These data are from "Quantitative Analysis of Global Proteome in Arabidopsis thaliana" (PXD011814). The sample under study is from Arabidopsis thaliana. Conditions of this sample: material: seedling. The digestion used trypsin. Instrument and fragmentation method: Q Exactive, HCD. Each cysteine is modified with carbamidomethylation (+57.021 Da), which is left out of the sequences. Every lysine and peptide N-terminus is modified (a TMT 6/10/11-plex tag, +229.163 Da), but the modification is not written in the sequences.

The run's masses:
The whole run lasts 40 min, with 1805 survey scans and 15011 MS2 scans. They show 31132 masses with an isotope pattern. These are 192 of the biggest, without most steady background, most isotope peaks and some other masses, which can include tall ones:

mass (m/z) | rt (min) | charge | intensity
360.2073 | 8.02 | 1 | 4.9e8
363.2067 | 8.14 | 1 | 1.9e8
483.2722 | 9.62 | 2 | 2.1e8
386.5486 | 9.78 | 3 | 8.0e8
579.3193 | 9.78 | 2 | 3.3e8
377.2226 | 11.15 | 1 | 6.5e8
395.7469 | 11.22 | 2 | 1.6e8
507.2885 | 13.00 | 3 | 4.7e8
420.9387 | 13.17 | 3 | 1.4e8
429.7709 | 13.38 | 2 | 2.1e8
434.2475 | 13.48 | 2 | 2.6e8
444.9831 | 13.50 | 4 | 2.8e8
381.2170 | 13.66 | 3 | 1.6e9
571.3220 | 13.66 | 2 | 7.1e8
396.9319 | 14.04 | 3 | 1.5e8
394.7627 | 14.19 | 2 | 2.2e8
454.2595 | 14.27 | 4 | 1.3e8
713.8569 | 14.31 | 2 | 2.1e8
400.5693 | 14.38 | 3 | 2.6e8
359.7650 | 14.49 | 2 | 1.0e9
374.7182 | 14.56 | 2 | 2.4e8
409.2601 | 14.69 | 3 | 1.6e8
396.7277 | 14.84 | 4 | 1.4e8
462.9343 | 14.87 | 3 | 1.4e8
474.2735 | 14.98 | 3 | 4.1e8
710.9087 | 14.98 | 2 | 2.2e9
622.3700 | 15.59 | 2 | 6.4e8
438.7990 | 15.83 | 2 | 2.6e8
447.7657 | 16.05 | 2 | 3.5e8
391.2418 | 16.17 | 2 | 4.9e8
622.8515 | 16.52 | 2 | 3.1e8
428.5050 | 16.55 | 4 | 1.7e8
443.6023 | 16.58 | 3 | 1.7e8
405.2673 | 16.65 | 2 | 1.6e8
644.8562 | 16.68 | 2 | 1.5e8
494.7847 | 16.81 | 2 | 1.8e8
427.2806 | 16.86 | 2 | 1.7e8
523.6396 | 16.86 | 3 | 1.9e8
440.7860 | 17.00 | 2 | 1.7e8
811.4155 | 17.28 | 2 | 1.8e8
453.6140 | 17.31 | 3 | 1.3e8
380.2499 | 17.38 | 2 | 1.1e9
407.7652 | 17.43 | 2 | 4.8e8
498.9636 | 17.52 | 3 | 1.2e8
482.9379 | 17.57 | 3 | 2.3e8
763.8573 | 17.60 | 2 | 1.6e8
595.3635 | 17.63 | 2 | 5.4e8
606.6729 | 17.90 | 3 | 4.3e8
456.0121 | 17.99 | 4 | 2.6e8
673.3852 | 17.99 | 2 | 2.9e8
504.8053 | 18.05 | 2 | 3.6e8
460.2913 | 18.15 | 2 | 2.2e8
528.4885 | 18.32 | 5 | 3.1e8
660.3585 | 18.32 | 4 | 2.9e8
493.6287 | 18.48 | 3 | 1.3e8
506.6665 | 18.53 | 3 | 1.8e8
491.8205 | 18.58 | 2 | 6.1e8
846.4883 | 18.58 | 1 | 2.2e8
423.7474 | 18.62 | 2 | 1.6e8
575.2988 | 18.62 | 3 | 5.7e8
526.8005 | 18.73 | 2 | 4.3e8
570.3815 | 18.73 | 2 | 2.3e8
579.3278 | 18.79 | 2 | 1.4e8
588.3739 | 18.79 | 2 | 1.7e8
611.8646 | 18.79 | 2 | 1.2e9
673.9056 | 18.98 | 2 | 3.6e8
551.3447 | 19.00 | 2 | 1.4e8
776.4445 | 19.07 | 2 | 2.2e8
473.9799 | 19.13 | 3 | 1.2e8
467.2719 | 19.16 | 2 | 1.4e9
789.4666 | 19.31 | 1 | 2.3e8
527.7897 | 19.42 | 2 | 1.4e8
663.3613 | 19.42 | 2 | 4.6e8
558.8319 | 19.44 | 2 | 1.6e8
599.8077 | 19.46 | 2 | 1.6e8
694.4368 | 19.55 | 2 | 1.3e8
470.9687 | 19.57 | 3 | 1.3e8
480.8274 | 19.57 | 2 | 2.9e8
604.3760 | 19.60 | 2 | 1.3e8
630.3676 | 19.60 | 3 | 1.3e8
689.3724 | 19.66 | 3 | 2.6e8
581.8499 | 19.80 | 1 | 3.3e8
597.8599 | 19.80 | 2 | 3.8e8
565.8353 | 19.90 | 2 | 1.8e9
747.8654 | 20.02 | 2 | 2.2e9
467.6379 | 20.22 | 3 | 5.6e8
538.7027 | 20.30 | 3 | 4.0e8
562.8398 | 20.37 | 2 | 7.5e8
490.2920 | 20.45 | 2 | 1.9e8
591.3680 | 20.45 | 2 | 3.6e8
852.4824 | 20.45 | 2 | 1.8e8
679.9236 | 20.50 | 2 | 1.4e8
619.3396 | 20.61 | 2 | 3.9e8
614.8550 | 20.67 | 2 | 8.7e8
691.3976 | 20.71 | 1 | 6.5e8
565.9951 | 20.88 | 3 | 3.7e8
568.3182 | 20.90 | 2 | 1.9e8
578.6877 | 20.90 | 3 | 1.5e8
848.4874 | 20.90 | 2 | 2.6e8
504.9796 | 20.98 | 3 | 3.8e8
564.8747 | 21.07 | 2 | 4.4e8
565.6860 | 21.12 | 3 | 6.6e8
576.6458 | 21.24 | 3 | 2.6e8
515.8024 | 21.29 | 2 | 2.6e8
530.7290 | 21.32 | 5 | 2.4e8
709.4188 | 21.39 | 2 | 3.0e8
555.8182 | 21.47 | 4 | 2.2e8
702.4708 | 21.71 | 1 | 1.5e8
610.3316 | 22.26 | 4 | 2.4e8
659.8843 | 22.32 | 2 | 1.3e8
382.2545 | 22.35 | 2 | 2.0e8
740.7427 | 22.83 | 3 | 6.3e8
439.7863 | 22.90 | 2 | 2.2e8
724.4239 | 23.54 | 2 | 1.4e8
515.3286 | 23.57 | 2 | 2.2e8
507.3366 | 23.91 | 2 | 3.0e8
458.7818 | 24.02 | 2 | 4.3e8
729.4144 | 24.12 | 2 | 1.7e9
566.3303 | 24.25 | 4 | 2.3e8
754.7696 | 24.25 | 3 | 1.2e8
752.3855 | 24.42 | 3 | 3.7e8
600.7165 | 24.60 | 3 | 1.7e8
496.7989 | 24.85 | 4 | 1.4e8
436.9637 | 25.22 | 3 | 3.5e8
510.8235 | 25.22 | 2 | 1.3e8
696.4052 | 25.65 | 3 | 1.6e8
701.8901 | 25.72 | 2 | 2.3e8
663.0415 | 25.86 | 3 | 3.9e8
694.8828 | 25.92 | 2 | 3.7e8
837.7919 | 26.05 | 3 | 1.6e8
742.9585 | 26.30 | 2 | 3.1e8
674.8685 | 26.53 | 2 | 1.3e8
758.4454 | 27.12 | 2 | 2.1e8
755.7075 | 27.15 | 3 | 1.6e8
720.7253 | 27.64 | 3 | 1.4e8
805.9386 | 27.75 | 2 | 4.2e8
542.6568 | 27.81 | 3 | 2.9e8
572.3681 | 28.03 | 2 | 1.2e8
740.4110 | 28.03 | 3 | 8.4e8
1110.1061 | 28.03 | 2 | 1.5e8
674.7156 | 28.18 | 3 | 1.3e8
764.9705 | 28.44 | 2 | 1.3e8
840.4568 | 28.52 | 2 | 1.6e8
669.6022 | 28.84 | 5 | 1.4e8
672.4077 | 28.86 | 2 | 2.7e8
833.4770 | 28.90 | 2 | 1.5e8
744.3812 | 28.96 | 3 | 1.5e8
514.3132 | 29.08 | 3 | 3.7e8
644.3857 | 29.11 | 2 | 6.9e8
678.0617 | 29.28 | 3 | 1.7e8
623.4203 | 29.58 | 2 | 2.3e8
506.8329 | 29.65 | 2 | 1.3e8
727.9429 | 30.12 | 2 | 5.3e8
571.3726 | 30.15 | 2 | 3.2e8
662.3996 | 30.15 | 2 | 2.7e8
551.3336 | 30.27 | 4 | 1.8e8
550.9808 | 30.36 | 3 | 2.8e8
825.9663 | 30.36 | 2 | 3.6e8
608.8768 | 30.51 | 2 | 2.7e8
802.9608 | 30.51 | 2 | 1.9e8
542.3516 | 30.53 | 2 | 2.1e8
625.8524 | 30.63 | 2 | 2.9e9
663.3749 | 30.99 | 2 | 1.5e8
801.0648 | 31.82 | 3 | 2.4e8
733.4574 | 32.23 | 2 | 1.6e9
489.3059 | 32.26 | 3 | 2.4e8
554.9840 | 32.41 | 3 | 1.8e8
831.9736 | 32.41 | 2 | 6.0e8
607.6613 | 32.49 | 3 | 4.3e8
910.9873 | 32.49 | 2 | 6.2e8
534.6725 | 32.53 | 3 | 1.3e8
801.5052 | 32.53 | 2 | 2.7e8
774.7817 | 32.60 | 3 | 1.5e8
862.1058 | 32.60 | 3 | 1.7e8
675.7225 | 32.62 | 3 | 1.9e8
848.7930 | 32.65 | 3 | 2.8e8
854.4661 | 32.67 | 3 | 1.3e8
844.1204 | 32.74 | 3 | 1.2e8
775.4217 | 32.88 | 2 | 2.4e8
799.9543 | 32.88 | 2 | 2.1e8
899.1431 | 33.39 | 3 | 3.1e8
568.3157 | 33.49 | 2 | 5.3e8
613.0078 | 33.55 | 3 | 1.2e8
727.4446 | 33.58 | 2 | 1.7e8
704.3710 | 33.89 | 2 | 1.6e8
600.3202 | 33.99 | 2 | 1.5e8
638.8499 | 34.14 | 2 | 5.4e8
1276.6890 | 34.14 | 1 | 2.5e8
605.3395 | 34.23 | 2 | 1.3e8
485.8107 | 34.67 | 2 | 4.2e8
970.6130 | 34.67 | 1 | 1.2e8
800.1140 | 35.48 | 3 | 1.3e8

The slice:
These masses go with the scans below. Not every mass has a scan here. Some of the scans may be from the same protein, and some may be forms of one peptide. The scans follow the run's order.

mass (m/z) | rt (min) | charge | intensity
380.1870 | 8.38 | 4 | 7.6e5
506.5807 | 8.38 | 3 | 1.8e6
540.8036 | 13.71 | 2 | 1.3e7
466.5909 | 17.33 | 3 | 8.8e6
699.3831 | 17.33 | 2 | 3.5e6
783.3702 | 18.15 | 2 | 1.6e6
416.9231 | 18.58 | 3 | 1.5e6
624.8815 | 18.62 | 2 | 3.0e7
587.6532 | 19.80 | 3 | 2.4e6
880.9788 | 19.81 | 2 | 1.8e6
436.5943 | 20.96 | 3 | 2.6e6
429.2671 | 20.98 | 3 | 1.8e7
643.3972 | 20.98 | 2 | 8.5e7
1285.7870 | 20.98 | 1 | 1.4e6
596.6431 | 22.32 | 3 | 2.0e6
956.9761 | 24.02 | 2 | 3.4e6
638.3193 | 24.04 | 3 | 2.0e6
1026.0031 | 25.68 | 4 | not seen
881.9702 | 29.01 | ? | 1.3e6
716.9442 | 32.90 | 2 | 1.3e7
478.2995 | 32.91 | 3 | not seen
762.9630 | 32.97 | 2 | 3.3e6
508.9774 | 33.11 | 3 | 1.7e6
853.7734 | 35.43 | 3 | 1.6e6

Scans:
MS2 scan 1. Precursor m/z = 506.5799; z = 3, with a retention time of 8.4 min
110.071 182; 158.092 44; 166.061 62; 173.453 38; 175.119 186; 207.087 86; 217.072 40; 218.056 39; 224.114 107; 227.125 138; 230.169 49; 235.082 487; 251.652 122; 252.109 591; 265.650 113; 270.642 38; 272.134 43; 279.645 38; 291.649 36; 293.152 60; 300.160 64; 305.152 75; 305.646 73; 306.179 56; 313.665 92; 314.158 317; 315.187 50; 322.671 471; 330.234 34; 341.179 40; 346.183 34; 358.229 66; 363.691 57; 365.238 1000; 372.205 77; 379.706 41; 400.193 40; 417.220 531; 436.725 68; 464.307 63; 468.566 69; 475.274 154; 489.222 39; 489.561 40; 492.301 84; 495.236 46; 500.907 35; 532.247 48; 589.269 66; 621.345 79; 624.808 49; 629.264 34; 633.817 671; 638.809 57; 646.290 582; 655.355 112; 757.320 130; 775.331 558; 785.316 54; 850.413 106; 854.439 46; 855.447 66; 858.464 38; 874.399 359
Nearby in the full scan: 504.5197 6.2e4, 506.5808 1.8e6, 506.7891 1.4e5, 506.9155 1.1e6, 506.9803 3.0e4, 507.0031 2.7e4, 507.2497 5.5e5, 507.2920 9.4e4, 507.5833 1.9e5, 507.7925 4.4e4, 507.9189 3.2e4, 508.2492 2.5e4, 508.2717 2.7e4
Interpretation: NHYVEGGDAGNR - 99%
Explained peaks:
  110.071 Imm-H
  158.092 y1-NH3
  175.119 y1
  230.169 intact tag
  272.134 y2-NH3
  313.665 b3-H2O²⁺
  314.158 b3-NH3²⁺
  322.671 b3²⁺
  346.183 y3
  363.691 b4-NH3²⁺
  372.205 b4²⁺
  400.193 y4-NH3
  417.220 y4
  436.725 b5²⁺
  500.907 precursor-NH3³⁺
  532.247 y5
  589.269 y6
  629.264 y7-NH3
  646.290 y7
  757.320 y8-H2O
  775.331 y8
  854.439 b5-H2O
  874.399 y9

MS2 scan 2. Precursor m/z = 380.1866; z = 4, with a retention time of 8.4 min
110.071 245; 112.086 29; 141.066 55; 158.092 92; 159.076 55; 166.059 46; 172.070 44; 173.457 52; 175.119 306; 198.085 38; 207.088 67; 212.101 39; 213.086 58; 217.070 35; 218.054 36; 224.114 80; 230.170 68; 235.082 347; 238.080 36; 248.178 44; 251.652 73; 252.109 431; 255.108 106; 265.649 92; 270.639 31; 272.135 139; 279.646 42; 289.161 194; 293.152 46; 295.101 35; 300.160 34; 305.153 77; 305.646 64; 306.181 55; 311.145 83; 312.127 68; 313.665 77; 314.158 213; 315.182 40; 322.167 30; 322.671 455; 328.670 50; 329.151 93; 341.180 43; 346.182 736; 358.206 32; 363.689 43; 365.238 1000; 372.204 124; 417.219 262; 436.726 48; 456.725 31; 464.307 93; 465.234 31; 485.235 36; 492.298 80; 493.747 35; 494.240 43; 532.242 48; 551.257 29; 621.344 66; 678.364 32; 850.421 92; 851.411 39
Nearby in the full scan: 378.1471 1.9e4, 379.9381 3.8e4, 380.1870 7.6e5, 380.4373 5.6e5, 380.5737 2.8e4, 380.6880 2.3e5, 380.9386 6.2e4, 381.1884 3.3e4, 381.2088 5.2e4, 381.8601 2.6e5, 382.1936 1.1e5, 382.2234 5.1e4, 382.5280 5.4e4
The same neutral mass as scan 1, at another charge and at about the same time. Recurring here: that scan's b3²⁺, b4²⁺, b5²⁺, y1, y3, y4 and y5.
Interpretation: NHYVEGGDAGNR - 99%
Explained peaks:
  110.071 Imm-H
  112.086 Imm-R-NH3
  158.092 y1-NH3
  172.070 int. GN
  175.119 y1
  230.170 intact tag
  272.135 y2-NH3
  289.161 y2
  313.665 b3-H2O²⁺
  314.158 b3-NH3²⁺
  322.671 b3²⁺
  346.182 y3
  363.689 b4-NH3²⁺
  372.204 b4²⁺
  417.219 y4
  436.726 b5²⁺
  456.725 b6-NH3²⁺
  465.234 b6²⁺
  485.235 b7-NH3²⁺
  493.747 b7²⁺
  532.242 y5
  551.257 b8²⁺

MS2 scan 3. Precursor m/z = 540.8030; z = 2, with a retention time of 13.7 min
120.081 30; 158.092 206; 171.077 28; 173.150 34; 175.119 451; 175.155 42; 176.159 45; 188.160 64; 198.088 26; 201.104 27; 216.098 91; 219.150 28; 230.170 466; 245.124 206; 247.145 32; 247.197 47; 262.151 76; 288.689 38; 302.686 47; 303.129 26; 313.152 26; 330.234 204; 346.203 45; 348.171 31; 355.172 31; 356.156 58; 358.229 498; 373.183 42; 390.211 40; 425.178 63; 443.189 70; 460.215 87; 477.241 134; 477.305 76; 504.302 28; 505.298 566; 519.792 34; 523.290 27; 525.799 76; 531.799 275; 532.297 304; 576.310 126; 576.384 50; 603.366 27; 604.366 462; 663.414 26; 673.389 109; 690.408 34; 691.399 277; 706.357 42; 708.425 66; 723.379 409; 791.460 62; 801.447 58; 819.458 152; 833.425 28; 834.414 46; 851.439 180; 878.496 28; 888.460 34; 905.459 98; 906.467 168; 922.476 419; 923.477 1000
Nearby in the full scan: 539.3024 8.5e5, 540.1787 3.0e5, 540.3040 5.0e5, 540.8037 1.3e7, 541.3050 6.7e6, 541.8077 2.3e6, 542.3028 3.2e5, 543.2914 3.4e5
Interpretation: QFVSQSR - 99%
Explained peaks:
  120.081 Imm-F
  158.092 y1-NH3
  175.119 y1
  198.088 int. SQ-H2O
  216.098 int. SQ
  219.150 int. FV-CO
  230.170 intact tag
  245.124 y2-NH3
  247.145 int. FV
  262.151 y2
  303.129 int. SQS
  330.234 a1
  358.229 b1
  373.183 y3-NH3
  390.211 y3
  460.215 y4-NH3
  477.241 y4
  477.305 a2
  505.298 b2
  531.799 precursor-H2O²⁺
  532.297 precursor-H2O²⁺ iso1
  576.310 y5
  604.366 b3
  673.389 b4-H2O
  691.399 b4
  706.357 y6-NH3
  723.379 y6
  791.460 a5
  801.447 b5-H2O
  819.458 b5

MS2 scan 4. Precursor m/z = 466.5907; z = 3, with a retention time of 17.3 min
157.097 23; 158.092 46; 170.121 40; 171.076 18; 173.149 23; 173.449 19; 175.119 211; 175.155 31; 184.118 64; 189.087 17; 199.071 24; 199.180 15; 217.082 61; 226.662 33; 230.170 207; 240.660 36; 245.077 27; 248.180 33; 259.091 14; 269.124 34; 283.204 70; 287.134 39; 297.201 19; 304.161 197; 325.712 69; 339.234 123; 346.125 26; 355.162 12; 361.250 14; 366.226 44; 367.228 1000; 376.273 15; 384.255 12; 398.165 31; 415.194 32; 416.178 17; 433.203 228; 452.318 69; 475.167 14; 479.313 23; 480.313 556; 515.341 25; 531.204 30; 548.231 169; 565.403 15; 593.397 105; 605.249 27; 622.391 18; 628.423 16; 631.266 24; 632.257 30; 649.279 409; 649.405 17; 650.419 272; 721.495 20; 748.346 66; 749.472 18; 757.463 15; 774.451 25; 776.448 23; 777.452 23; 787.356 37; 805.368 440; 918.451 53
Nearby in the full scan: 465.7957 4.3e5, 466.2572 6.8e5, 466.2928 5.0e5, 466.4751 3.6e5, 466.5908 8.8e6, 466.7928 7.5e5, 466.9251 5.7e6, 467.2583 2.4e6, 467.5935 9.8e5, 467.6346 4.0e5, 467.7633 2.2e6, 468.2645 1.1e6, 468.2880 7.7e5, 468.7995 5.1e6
Interpretation: HLLGVTDEER - 99%
Explained peaks:
  157.097 int. GV
  158.092 y1-NH3
  175.119 y1
  184.118 b1²⁺
  189.087 int. TD-CO
  199.071 int. TD-H2O
  217.082 int. TD
  230.170 intact tag
  240.660 b2²⁺
  245.077 int. DE
  259.091 int. EE
  287.134 y2-NH3
  297.201 b3²⁺
  304.161 y2
  325.712 b4²⁺
  339.234 a1
  346.125 int. TDE
  367.228 b1
  415.194 y3-H2O
  416.178 y3-NH3
  433.203 y3
  452.318 a2
  475.167 int. TDEE
  480.313 b2
  531.204 y4-NH3
  548.231 y4
  565.403 a3
  593.397 b3
  631.266 y5-H2O
  632.257 y5-NH3
  649.279 y5
  650.419 b4
  748.346 y6
  787.356 y7-H2O
  805.368 y7
  918.451 y8

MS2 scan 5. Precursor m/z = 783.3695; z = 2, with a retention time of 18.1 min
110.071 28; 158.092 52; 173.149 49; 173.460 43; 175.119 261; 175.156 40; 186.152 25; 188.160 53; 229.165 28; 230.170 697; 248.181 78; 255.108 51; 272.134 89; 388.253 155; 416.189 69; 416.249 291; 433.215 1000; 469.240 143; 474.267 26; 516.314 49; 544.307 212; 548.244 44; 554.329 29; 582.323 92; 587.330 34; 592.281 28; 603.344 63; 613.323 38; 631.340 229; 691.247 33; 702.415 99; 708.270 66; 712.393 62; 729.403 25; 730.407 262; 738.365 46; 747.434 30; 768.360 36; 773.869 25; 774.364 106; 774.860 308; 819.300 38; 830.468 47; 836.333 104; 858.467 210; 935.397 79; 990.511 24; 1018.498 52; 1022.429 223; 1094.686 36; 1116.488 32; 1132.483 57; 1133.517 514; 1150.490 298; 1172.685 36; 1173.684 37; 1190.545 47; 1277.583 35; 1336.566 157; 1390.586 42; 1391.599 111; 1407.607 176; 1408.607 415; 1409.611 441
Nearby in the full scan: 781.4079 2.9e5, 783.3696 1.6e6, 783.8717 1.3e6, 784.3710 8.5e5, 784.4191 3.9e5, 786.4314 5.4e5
Interpretation: WQSVQCDGSNR - 99%
Explained peaks:
  158.092 y1-NH3
  175.119 y1
  230.170 intact tag
  272.134 y2-NH3
  388.253 a1
  416.189 y4-NH3
  416.249 b1
  433.215 y4
  516.314 a2
  544.307 b2
  548.244 y5
  603.344 a3
  613.323 b3-H2O
  631.340 b3
  691.247 y6-NH3
  702.415 a4
  708.270 y6
  712.393 b4-H2O
  730.407 b4
  774.364 precursor-H2O²⁺
  774.860 precursor-NH3²⁺
  819.300 y7-NH3
  830.468 a5
  836.333 y7
  858.467 b5
  935.397 y8
  1018.498 b6
  1022.429 y9
  1116.488 b7-NH3
  1132.483 y10-H2O
  1133.517 b7
  1150.490 y10
  1190.545 b8
  1277.583 b9

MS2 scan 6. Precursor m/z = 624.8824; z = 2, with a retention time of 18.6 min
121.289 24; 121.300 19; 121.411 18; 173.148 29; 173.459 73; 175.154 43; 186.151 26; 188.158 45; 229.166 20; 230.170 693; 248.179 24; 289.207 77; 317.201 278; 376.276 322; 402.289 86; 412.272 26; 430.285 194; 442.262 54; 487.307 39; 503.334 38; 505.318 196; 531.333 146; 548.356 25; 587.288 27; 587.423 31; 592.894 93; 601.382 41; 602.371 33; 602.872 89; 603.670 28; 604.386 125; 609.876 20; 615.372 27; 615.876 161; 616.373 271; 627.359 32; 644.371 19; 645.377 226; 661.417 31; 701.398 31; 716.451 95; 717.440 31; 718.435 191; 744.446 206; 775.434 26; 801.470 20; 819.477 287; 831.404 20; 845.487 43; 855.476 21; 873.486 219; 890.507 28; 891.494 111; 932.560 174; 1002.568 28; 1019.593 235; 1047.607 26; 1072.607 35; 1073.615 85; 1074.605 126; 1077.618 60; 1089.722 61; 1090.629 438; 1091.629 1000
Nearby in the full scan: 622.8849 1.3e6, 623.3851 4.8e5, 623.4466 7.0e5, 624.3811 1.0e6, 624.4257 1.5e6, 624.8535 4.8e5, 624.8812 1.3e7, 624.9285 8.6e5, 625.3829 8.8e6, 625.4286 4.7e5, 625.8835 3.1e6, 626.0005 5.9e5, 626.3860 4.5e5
Interpretation: SLTNVEK - 99%
Explained peaks:
  230.170 intact tag
  289.207 a1
  317.201 b1
  376.276 y1
  402.289 a2
  412.272 b2-H2O
  430.285 b2
  487.307 y2-H2O
  503.334 a3
  505.318 y2
  531.333 b3
  604.386 y3
  615.876 precursor-H2O²⁺
  616.373 precursor-NH3²⁺
  645.377 b4
  701.398 y4-NH3
  716.451 a5
  718.435 y4
  744.446 b5
  801.470 y5-H2O
  819.477 y5
  845.487 a6
  855.476 b6-H2O
  873.486 b6
  932.560 y6

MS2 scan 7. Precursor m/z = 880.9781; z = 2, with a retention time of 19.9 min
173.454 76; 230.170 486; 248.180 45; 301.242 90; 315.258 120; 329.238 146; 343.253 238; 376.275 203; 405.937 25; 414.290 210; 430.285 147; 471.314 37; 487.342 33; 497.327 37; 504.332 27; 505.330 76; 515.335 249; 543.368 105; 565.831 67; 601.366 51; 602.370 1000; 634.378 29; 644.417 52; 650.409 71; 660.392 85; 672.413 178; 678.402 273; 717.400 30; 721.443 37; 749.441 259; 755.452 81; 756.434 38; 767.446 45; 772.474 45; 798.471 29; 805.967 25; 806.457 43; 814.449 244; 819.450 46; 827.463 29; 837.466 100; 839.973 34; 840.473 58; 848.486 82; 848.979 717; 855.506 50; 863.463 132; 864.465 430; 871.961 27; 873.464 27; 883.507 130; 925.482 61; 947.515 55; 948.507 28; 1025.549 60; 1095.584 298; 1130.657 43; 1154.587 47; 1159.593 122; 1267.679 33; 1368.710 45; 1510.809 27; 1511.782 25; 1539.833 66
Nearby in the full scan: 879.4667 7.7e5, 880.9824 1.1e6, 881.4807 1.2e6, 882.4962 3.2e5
Interpretation: VTIEM(+15.99)QPDPEK - 99%
Explained peaks:
  230.170 intact tag
  301.242 a1
  329.238 b1
  376.275 y1
  430.285 b2
  543.368 b3
  602.370 y3
  644.417 a4
  672.413 b4
  717.400 y4
  755.452 b5-CH4SO
  814.449 y5
  819.450 b5
  848.979 precursor-CH4SO²⁺
  871.961 precursor-H2O²⁺
  883.507 b6-CH4SO
  925.482 y6-NH3
  947.515 b6
  1025.549 y7-CH4SO
  1095.584 b8-CH4SO
  1154.587 y8-CH4SO
  1159.593 b8
  1267.679 y9-CH4SO

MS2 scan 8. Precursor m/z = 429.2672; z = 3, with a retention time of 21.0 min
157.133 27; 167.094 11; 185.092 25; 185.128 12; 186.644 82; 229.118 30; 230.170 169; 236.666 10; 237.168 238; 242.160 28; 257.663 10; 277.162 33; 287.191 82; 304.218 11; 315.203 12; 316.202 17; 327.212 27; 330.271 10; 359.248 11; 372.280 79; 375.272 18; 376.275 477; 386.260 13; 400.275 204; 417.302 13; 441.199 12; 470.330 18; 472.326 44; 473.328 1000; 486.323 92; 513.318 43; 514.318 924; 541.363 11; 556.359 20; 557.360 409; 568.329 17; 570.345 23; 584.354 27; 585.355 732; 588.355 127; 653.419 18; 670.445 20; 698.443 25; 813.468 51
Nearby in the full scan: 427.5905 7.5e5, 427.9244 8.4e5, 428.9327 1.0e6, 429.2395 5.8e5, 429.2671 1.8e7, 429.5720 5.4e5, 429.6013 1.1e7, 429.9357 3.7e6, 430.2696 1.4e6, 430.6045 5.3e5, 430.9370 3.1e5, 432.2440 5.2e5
Interpretation: GINAIDPK - 99%
Explained peaks:
  157.133 int. AI-CO
  185.128 int. AI
  229.118 int. ID
  230.170 intact tag
  237.168 y2²⁺
  287.191 b1
  359.248 y1-NH3
  372.280 a2
  376.275 y1
  400.275 b2
  473.328 y2
  486.323 a3
  514.318 b3
  557.360 a4
  568.329 b4-NH3
  570.345 y3-H2O
  585.355 b4
  588.355 y3
  670.445 a5
  698.443 b5
  813.468 b6

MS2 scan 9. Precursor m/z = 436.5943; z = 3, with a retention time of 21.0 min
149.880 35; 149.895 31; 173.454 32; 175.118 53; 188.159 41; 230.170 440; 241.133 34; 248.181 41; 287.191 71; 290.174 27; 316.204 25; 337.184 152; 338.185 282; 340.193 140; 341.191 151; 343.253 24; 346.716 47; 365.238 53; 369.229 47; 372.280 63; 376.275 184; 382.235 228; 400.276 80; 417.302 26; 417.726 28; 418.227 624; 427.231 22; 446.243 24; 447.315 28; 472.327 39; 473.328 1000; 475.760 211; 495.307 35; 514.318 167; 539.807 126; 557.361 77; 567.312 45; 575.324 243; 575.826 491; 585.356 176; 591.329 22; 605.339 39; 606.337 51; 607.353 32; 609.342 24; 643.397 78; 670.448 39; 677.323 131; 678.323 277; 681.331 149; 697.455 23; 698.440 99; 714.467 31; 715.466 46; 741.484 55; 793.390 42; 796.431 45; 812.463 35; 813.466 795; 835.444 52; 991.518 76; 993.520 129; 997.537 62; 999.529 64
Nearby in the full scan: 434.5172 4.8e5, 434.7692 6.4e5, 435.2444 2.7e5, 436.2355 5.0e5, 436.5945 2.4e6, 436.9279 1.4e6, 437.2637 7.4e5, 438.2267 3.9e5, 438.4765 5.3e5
Relative to scan 8, this peptide measures about 21.98 Da heavier. Recurring here: that scan's b1, b2, b3, b4, b5, y1 and y2. Shifted by that mass: that scan's b6 to 835.444.
Interpretation: GINAIDPK + a sodium ion in place of a proton (+21.982 Da) (site open) - 90%
Explained peaks:
  230.170 intact tag
  287.191 b1
  372.280 a2
  376.275 y1
  400.276 b2
  446.243 y6-NH3²⁺
  473.328 y2
  514.318 b3
  557.361 a4
  585.356 b4
  670.448 a5
  698.440 b5
  835.444 b6

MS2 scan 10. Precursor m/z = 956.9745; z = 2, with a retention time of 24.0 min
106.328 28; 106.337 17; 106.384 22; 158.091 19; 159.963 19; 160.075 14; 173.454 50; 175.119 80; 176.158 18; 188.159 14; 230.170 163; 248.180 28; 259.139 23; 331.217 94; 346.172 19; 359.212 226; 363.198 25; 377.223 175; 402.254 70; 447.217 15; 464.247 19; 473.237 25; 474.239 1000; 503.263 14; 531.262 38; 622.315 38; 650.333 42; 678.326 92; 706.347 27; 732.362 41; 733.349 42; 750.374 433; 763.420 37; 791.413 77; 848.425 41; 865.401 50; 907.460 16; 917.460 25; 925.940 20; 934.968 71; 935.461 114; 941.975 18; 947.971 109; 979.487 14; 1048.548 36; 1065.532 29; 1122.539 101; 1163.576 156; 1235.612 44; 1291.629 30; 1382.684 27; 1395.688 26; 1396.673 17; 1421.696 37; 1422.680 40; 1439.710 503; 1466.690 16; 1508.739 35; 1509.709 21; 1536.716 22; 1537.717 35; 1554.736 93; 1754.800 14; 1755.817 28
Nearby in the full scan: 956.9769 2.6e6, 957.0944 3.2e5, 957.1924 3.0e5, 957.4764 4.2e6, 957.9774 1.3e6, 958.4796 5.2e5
Interpretation: EN(+0.98)GFIGSIDQGTTSTR - 99%
Explained peaks:
  158.091 y1-NH3
  175.119 y1
  230.170 intact tag
  259.139 y2-NH3
  331.217 a1
  346.172 y3-NH3
  359.212 b1
  363.198 y3
  447.217 y4-NH3
  464.247 y4
  474.239 b2
  503.263 a3
  531.262 b3
  622.315 y6
  650.333 a4
  678.326 b4
  732.362 y7-H2O
  733.349 y7-NH3
  750.374 y7
  763.420 a5
  791.413 b5
  848.425 b6
  865.401 y8
  917.460 b7-H2O
  935.461 b7
  947.971 precursor-H2O²⁺
  1048.548 b8
  1122.539 y11
  1163.576 b9
  1235.612 y12
  1291.629 b10
  1382.684 y13
  1421.696 y14-H2O
  1422.680 y14-NH3
  1439.710 y14
  1536.716 y15-H2O
  1537.717 y15-NH3
  1554.736 y15

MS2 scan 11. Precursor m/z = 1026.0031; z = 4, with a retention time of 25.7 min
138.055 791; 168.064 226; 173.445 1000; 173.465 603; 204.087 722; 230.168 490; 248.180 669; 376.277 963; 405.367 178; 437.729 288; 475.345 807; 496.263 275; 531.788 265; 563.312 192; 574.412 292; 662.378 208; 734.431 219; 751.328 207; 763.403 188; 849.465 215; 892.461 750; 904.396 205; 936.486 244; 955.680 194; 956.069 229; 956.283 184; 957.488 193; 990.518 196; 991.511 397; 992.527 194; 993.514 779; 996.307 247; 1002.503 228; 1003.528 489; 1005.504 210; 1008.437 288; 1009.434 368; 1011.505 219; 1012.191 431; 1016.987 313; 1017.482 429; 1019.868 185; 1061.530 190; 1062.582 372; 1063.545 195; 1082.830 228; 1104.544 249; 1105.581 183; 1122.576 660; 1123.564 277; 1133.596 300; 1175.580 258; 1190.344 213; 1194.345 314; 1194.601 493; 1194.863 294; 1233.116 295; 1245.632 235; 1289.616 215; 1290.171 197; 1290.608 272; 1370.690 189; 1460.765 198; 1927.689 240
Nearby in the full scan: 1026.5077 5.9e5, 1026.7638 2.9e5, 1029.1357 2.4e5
Interpretation: TTMVTEVAAGEETVKDDNNNSNTVEGSDCVVK - 90%
Explained peaks:
  230.168 intact tag
  376.277 y1
  475.345 y2
  563.312 b3
  574.412 y3
  662.378 b4
  734.431 y4
  763.403 b5
  849.465 y5
  892.461 b6
  936.486 y6
  991.511 b7
  993.514 y7
  1003.528 b15²⁺
  1062.582 b8
  1104.544 y8-H2O
  1122.576 y8
  1133.596 b9
  1175.580 b18²⁺
  1289.616 b20²⁺

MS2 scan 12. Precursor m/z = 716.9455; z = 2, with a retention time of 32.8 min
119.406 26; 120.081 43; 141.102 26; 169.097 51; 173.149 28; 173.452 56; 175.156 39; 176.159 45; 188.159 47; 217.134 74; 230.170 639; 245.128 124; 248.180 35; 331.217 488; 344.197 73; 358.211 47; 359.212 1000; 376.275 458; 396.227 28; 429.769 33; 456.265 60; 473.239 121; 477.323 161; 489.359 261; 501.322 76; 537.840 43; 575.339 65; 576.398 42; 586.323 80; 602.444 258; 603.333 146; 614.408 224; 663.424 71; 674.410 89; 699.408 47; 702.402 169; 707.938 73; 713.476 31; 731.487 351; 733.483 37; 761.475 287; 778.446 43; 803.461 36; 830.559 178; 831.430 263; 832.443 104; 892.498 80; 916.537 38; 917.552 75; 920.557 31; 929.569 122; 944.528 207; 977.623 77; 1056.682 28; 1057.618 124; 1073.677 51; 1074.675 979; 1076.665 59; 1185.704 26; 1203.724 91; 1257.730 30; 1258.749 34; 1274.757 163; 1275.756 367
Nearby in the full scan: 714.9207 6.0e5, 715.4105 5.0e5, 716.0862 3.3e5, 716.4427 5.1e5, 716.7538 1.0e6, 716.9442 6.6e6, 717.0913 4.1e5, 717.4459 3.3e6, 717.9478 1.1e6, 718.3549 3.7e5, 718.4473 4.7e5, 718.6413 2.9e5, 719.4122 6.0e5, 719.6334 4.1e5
Interpretation: EPFVELLK - 99%
Explained peaks:
  120.081 Imm-F
  217.134 int. PF-CO
  230.170 intact tag
  245.128 int. PF
  331.217 a1
  344.197 int. PFV
  359.212 b1
  376.275 y1
  456.265 b2
  473.239 int. PFVE
  489.359 y2
  537.840 y7²⁺
  575.339 a3
  586.323 int. PFVEL
  602.444 y3
  603.333 b3
  674.410 a4
  699.408 int. PFVELL
  702.402 b4
  707.938 precursor-H2O²⁺
  713.476 y4-H2O
  731.487 y4
  830.559 y5
  916.537 a6
  944.528 b6
  977.623 y6
  1057.618 b7
  1074.675 y7

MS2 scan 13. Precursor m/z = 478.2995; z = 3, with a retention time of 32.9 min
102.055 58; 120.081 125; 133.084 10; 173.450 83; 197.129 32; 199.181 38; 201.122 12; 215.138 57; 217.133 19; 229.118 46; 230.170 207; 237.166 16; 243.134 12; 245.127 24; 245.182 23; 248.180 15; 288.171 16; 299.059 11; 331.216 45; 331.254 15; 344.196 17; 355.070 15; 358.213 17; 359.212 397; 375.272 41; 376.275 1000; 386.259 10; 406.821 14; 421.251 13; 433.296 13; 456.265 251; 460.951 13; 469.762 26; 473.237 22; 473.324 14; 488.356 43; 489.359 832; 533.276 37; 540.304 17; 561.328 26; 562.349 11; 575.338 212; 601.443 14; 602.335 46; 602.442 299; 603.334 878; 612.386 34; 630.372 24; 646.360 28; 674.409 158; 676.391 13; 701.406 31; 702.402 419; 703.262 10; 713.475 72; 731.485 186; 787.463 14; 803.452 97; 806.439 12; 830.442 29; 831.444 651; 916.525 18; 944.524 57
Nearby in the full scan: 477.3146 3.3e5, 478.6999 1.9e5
Same neutral mass as scan 12, at another charge and at about the same time. Shared peaks include that scan's b2, b3, b4, b6, y1, y2, y3 and y4.
Interpretation: EPFVELLK - 99%
Explained peaks:
  102.055 Imm-E
  120.081 Imm-F
  201.122 int. VE-CO
  215.138 int. EL-CO
  217.133 int. PF-CO
  229.118 int. VE
  230.170 intact tag
  243.134 int. EL
  245.127 int. PF
  245.182 y2²⁺
  331.216 a1
  344.196 int. PFV
  359.212 b1
  376.275 y1
  456.265 b2
  473.237 int. PFVE
  489.359 y2
  575.338 a3
  602.442 y3
  603.334 b3
  674.409 a4
  702.402 b4
  713.475 y4-H2O
  731.485 y4
  803.452 a5
  831.444 b5
  944.524 b6

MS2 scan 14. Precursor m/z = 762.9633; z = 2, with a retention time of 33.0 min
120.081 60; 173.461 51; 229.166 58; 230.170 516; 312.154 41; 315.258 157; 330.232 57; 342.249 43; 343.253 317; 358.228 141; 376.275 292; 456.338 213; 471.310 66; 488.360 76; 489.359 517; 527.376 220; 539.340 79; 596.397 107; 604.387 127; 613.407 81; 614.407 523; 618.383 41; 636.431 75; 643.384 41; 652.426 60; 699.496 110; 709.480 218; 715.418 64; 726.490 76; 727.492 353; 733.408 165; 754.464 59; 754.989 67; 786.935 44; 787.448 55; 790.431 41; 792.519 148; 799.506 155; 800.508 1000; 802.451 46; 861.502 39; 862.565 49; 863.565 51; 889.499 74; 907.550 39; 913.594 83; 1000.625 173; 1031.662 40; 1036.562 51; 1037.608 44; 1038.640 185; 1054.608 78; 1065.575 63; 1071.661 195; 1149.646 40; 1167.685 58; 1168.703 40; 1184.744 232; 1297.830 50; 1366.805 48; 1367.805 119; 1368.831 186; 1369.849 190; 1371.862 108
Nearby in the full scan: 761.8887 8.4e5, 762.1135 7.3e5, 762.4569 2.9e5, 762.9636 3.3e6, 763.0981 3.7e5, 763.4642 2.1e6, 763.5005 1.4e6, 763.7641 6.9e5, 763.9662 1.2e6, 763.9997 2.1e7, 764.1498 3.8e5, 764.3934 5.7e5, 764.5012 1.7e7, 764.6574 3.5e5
Interpretation: QIFN(+0.98)GVFLK - 99%
Explained peaks:
  120.081 Imm-F
  230.170 intact tag
  330.232 a1
  358.228 b1
  376.275 y1
  471.310 b2
  489.359 y2
  618.383 b3
  636.431 y3
  733.408 b4
  754.464 precursor-NH3²⁺
  790.431 b5
  792.519 y5
  861.502 a6
  889.499 b6
  907.550 y6
  1036.562 b7
  1054.608 y7
  1149.646 b8
  1167.685 y8

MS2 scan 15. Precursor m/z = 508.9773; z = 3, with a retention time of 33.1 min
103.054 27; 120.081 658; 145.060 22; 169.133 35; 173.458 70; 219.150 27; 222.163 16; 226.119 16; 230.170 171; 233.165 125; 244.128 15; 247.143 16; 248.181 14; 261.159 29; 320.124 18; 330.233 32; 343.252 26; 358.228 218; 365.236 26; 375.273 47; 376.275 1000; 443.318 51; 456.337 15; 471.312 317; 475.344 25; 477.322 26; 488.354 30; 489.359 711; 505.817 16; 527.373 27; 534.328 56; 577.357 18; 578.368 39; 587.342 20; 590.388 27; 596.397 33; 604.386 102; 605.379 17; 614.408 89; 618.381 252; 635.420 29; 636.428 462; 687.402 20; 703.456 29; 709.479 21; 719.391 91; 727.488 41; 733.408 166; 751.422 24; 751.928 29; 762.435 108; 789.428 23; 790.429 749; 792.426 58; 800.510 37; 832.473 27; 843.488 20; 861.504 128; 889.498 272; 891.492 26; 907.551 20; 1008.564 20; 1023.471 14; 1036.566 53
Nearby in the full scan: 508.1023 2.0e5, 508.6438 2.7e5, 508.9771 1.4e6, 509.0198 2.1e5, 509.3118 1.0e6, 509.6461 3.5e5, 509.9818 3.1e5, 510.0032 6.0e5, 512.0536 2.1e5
The same neutral mass as scan 14, at another charge and at about the same time. Shared peaks include that scan's b4, b5, b6, b7, y1, y2, y3 and y6.
Interpretation: QIFN(+0.98)GVFLK - 99%
Explained peaks:
  120.081 Imm-F
  219.150 int. VF-CO
  230.170 intact tag
  233.165 int. IF-CO
  247.143 int. VF
  261.159 int. IF
  320.124 int. FN(+0.98)G
  330.233 a1
  358.228 b1
  376.275 y1
  443.318 a2
  471.312 b2
  489.359 y2
  590.388 a3
  618.381 b3
  636.428 y3
  733.408 b4
  762.435 a5
  790.429 b5
  861.504 a6
  889.498 b6
  907.551 y6
  1036.566 b7

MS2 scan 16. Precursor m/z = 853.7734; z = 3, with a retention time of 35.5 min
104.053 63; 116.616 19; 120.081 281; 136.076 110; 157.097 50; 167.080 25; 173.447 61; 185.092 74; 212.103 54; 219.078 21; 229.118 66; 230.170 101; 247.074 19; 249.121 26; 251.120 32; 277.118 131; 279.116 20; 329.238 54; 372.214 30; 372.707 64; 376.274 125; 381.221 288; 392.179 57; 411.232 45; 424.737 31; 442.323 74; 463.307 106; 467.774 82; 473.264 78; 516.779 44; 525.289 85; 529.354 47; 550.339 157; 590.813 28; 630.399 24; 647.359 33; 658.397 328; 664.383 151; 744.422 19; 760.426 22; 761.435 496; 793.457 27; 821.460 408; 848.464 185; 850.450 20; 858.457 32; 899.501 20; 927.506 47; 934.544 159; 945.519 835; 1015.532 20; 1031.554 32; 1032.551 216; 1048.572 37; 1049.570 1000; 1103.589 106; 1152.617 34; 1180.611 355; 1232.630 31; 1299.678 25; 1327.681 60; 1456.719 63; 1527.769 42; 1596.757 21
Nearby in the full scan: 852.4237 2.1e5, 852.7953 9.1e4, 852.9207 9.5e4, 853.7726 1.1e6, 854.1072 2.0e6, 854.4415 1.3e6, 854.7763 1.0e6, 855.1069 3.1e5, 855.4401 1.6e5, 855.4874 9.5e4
Interpretation: VLSEYLDMFEASPSPNSSK - 99%
Explained peaks:
  104.053 Imm-M
  120.081 Imm-F
  136.076 Imm-Y
  157.097 int. SP-CO
  167.080 int. SP-H2O
  185.092 int. SP
  212.103 int. PN
  219.078 int. DM-CO
  229.118 int. LD
  230.170 intact tag
  247.074 int. DM
  249.121 int. FE-CO
  251.120 int. MF-CO
  277.118 int. FE
  279.116 int. MF
  329.238 b1
  372.214 y5-H2O²⁺
  372.707 y5-NH3²⁺
  376.274 y1
  381.221 y5²⁺
  392.179 int. YLD
  424.737 y6²⁺
  442.323 b2
  463.307 y2
  473.264 y7²⁺
  516.779 y8²⁺
  529.354 b3
  550.339 y3
  630.399 a4
  647.359 y4-NH3
  658.397 b4
  664.383 y4
  761.435 y5
  821.460 b5
  848.464 y6
  927.506 y7-H2O
  934.544 b6
  945.519 y7
  1015.532 y8-NH3
  1031.554 b7-H2O
  1032.551 y8
  1049.570 b7
  1103.589 y9
  1152.617 a8
  1180.611 b8
  1232.630 y10
  1299.678 a9
  1327.681 b9
  1456.719 b10
  1527.769 b11

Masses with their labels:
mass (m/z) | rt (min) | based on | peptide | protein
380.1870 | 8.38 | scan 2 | NHYVEGGDAGNR | RPL7B (or a close relative)
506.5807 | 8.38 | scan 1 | NHYVEGGDAGNR | RPL7B (or a close relative)
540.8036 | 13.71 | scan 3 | QFVSQSR | PREP1 (or a close relative)
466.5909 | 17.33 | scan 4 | HLLGVTDEER | PREP1
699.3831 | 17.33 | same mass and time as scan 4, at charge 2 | HLLGVTDEER | PREP1
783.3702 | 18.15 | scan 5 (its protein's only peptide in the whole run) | WQSVQCDGSNR | TMK3 (rests on one peptide)
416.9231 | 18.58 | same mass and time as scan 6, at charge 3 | SLTNVEK | PREP1
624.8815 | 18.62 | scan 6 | SLTNVEK | PREP1
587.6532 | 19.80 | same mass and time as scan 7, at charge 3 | VTIEM(+15.99)QPDPEK | PREP1 (or a close relative)
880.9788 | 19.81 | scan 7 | VTIEM(+15.99)QPDPEK | PREP1 (or a close relative)
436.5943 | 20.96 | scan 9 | GINAIDPK, carrying a sodium ion in place of a proton (+21.982 Da) at an undetermined site | RPL7B (or a close relative)
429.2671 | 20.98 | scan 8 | GINAIDPK | RPL7B (or a close relative)
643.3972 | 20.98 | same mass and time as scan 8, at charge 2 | GINAIDPK | RPL7B (or a close relative)
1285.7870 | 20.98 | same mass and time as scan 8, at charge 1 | GINAIDPK | RPL7B (or a close relative)
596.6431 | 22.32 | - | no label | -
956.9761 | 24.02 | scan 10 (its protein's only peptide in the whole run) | EN(+0.98)GFIGSIDQGTTSTR | GLPK (rests on one peptide)
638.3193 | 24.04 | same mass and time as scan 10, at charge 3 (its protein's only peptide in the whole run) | EN(+0.98)GFIGSIDQGTTSTR | GLPK (rests on one peptide)
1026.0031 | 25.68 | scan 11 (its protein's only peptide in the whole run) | TTMVTEVAAGEETVKDDNNNSNTVEGSDCVVK | NUP50B (rests on one peptide)
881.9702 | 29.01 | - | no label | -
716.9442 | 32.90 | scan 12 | EPFVELLK | PREP1 (or a close relative)
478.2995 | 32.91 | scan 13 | EPFVELLK | PREP1 (or a close relative)
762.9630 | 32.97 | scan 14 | QIFN(+0.98)GVFLK | RPL7B (or a close relative)
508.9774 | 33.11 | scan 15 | QIFN(+0.98)GVFLK | RPL7B (or a close relative)
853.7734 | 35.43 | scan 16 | VLSEYLDMFEASPSPNSSK | PREP1

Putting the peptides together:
- Scans 1, 2, 8, 9, 14 and 15: 3 peptides of Large ribosomal subunit protein uL30y (RPL7B, P60040). These scans cover residues 91-98, 110-118 and 219-230 of its 242 residues. Each could also come from a close relative.
- Scans 3, 4, 6, 7, 12, 13 and 16: 6 peptides of Presequence protease 1, chloroplastic/mitochondrial (PREP1, Q9LJL3). These scans cover residues 179-186, 336-354, 562-572, 764-770, 853-859 and 1014-1023 of its 1080 residues. 3 of the peptides could also come from a close relative.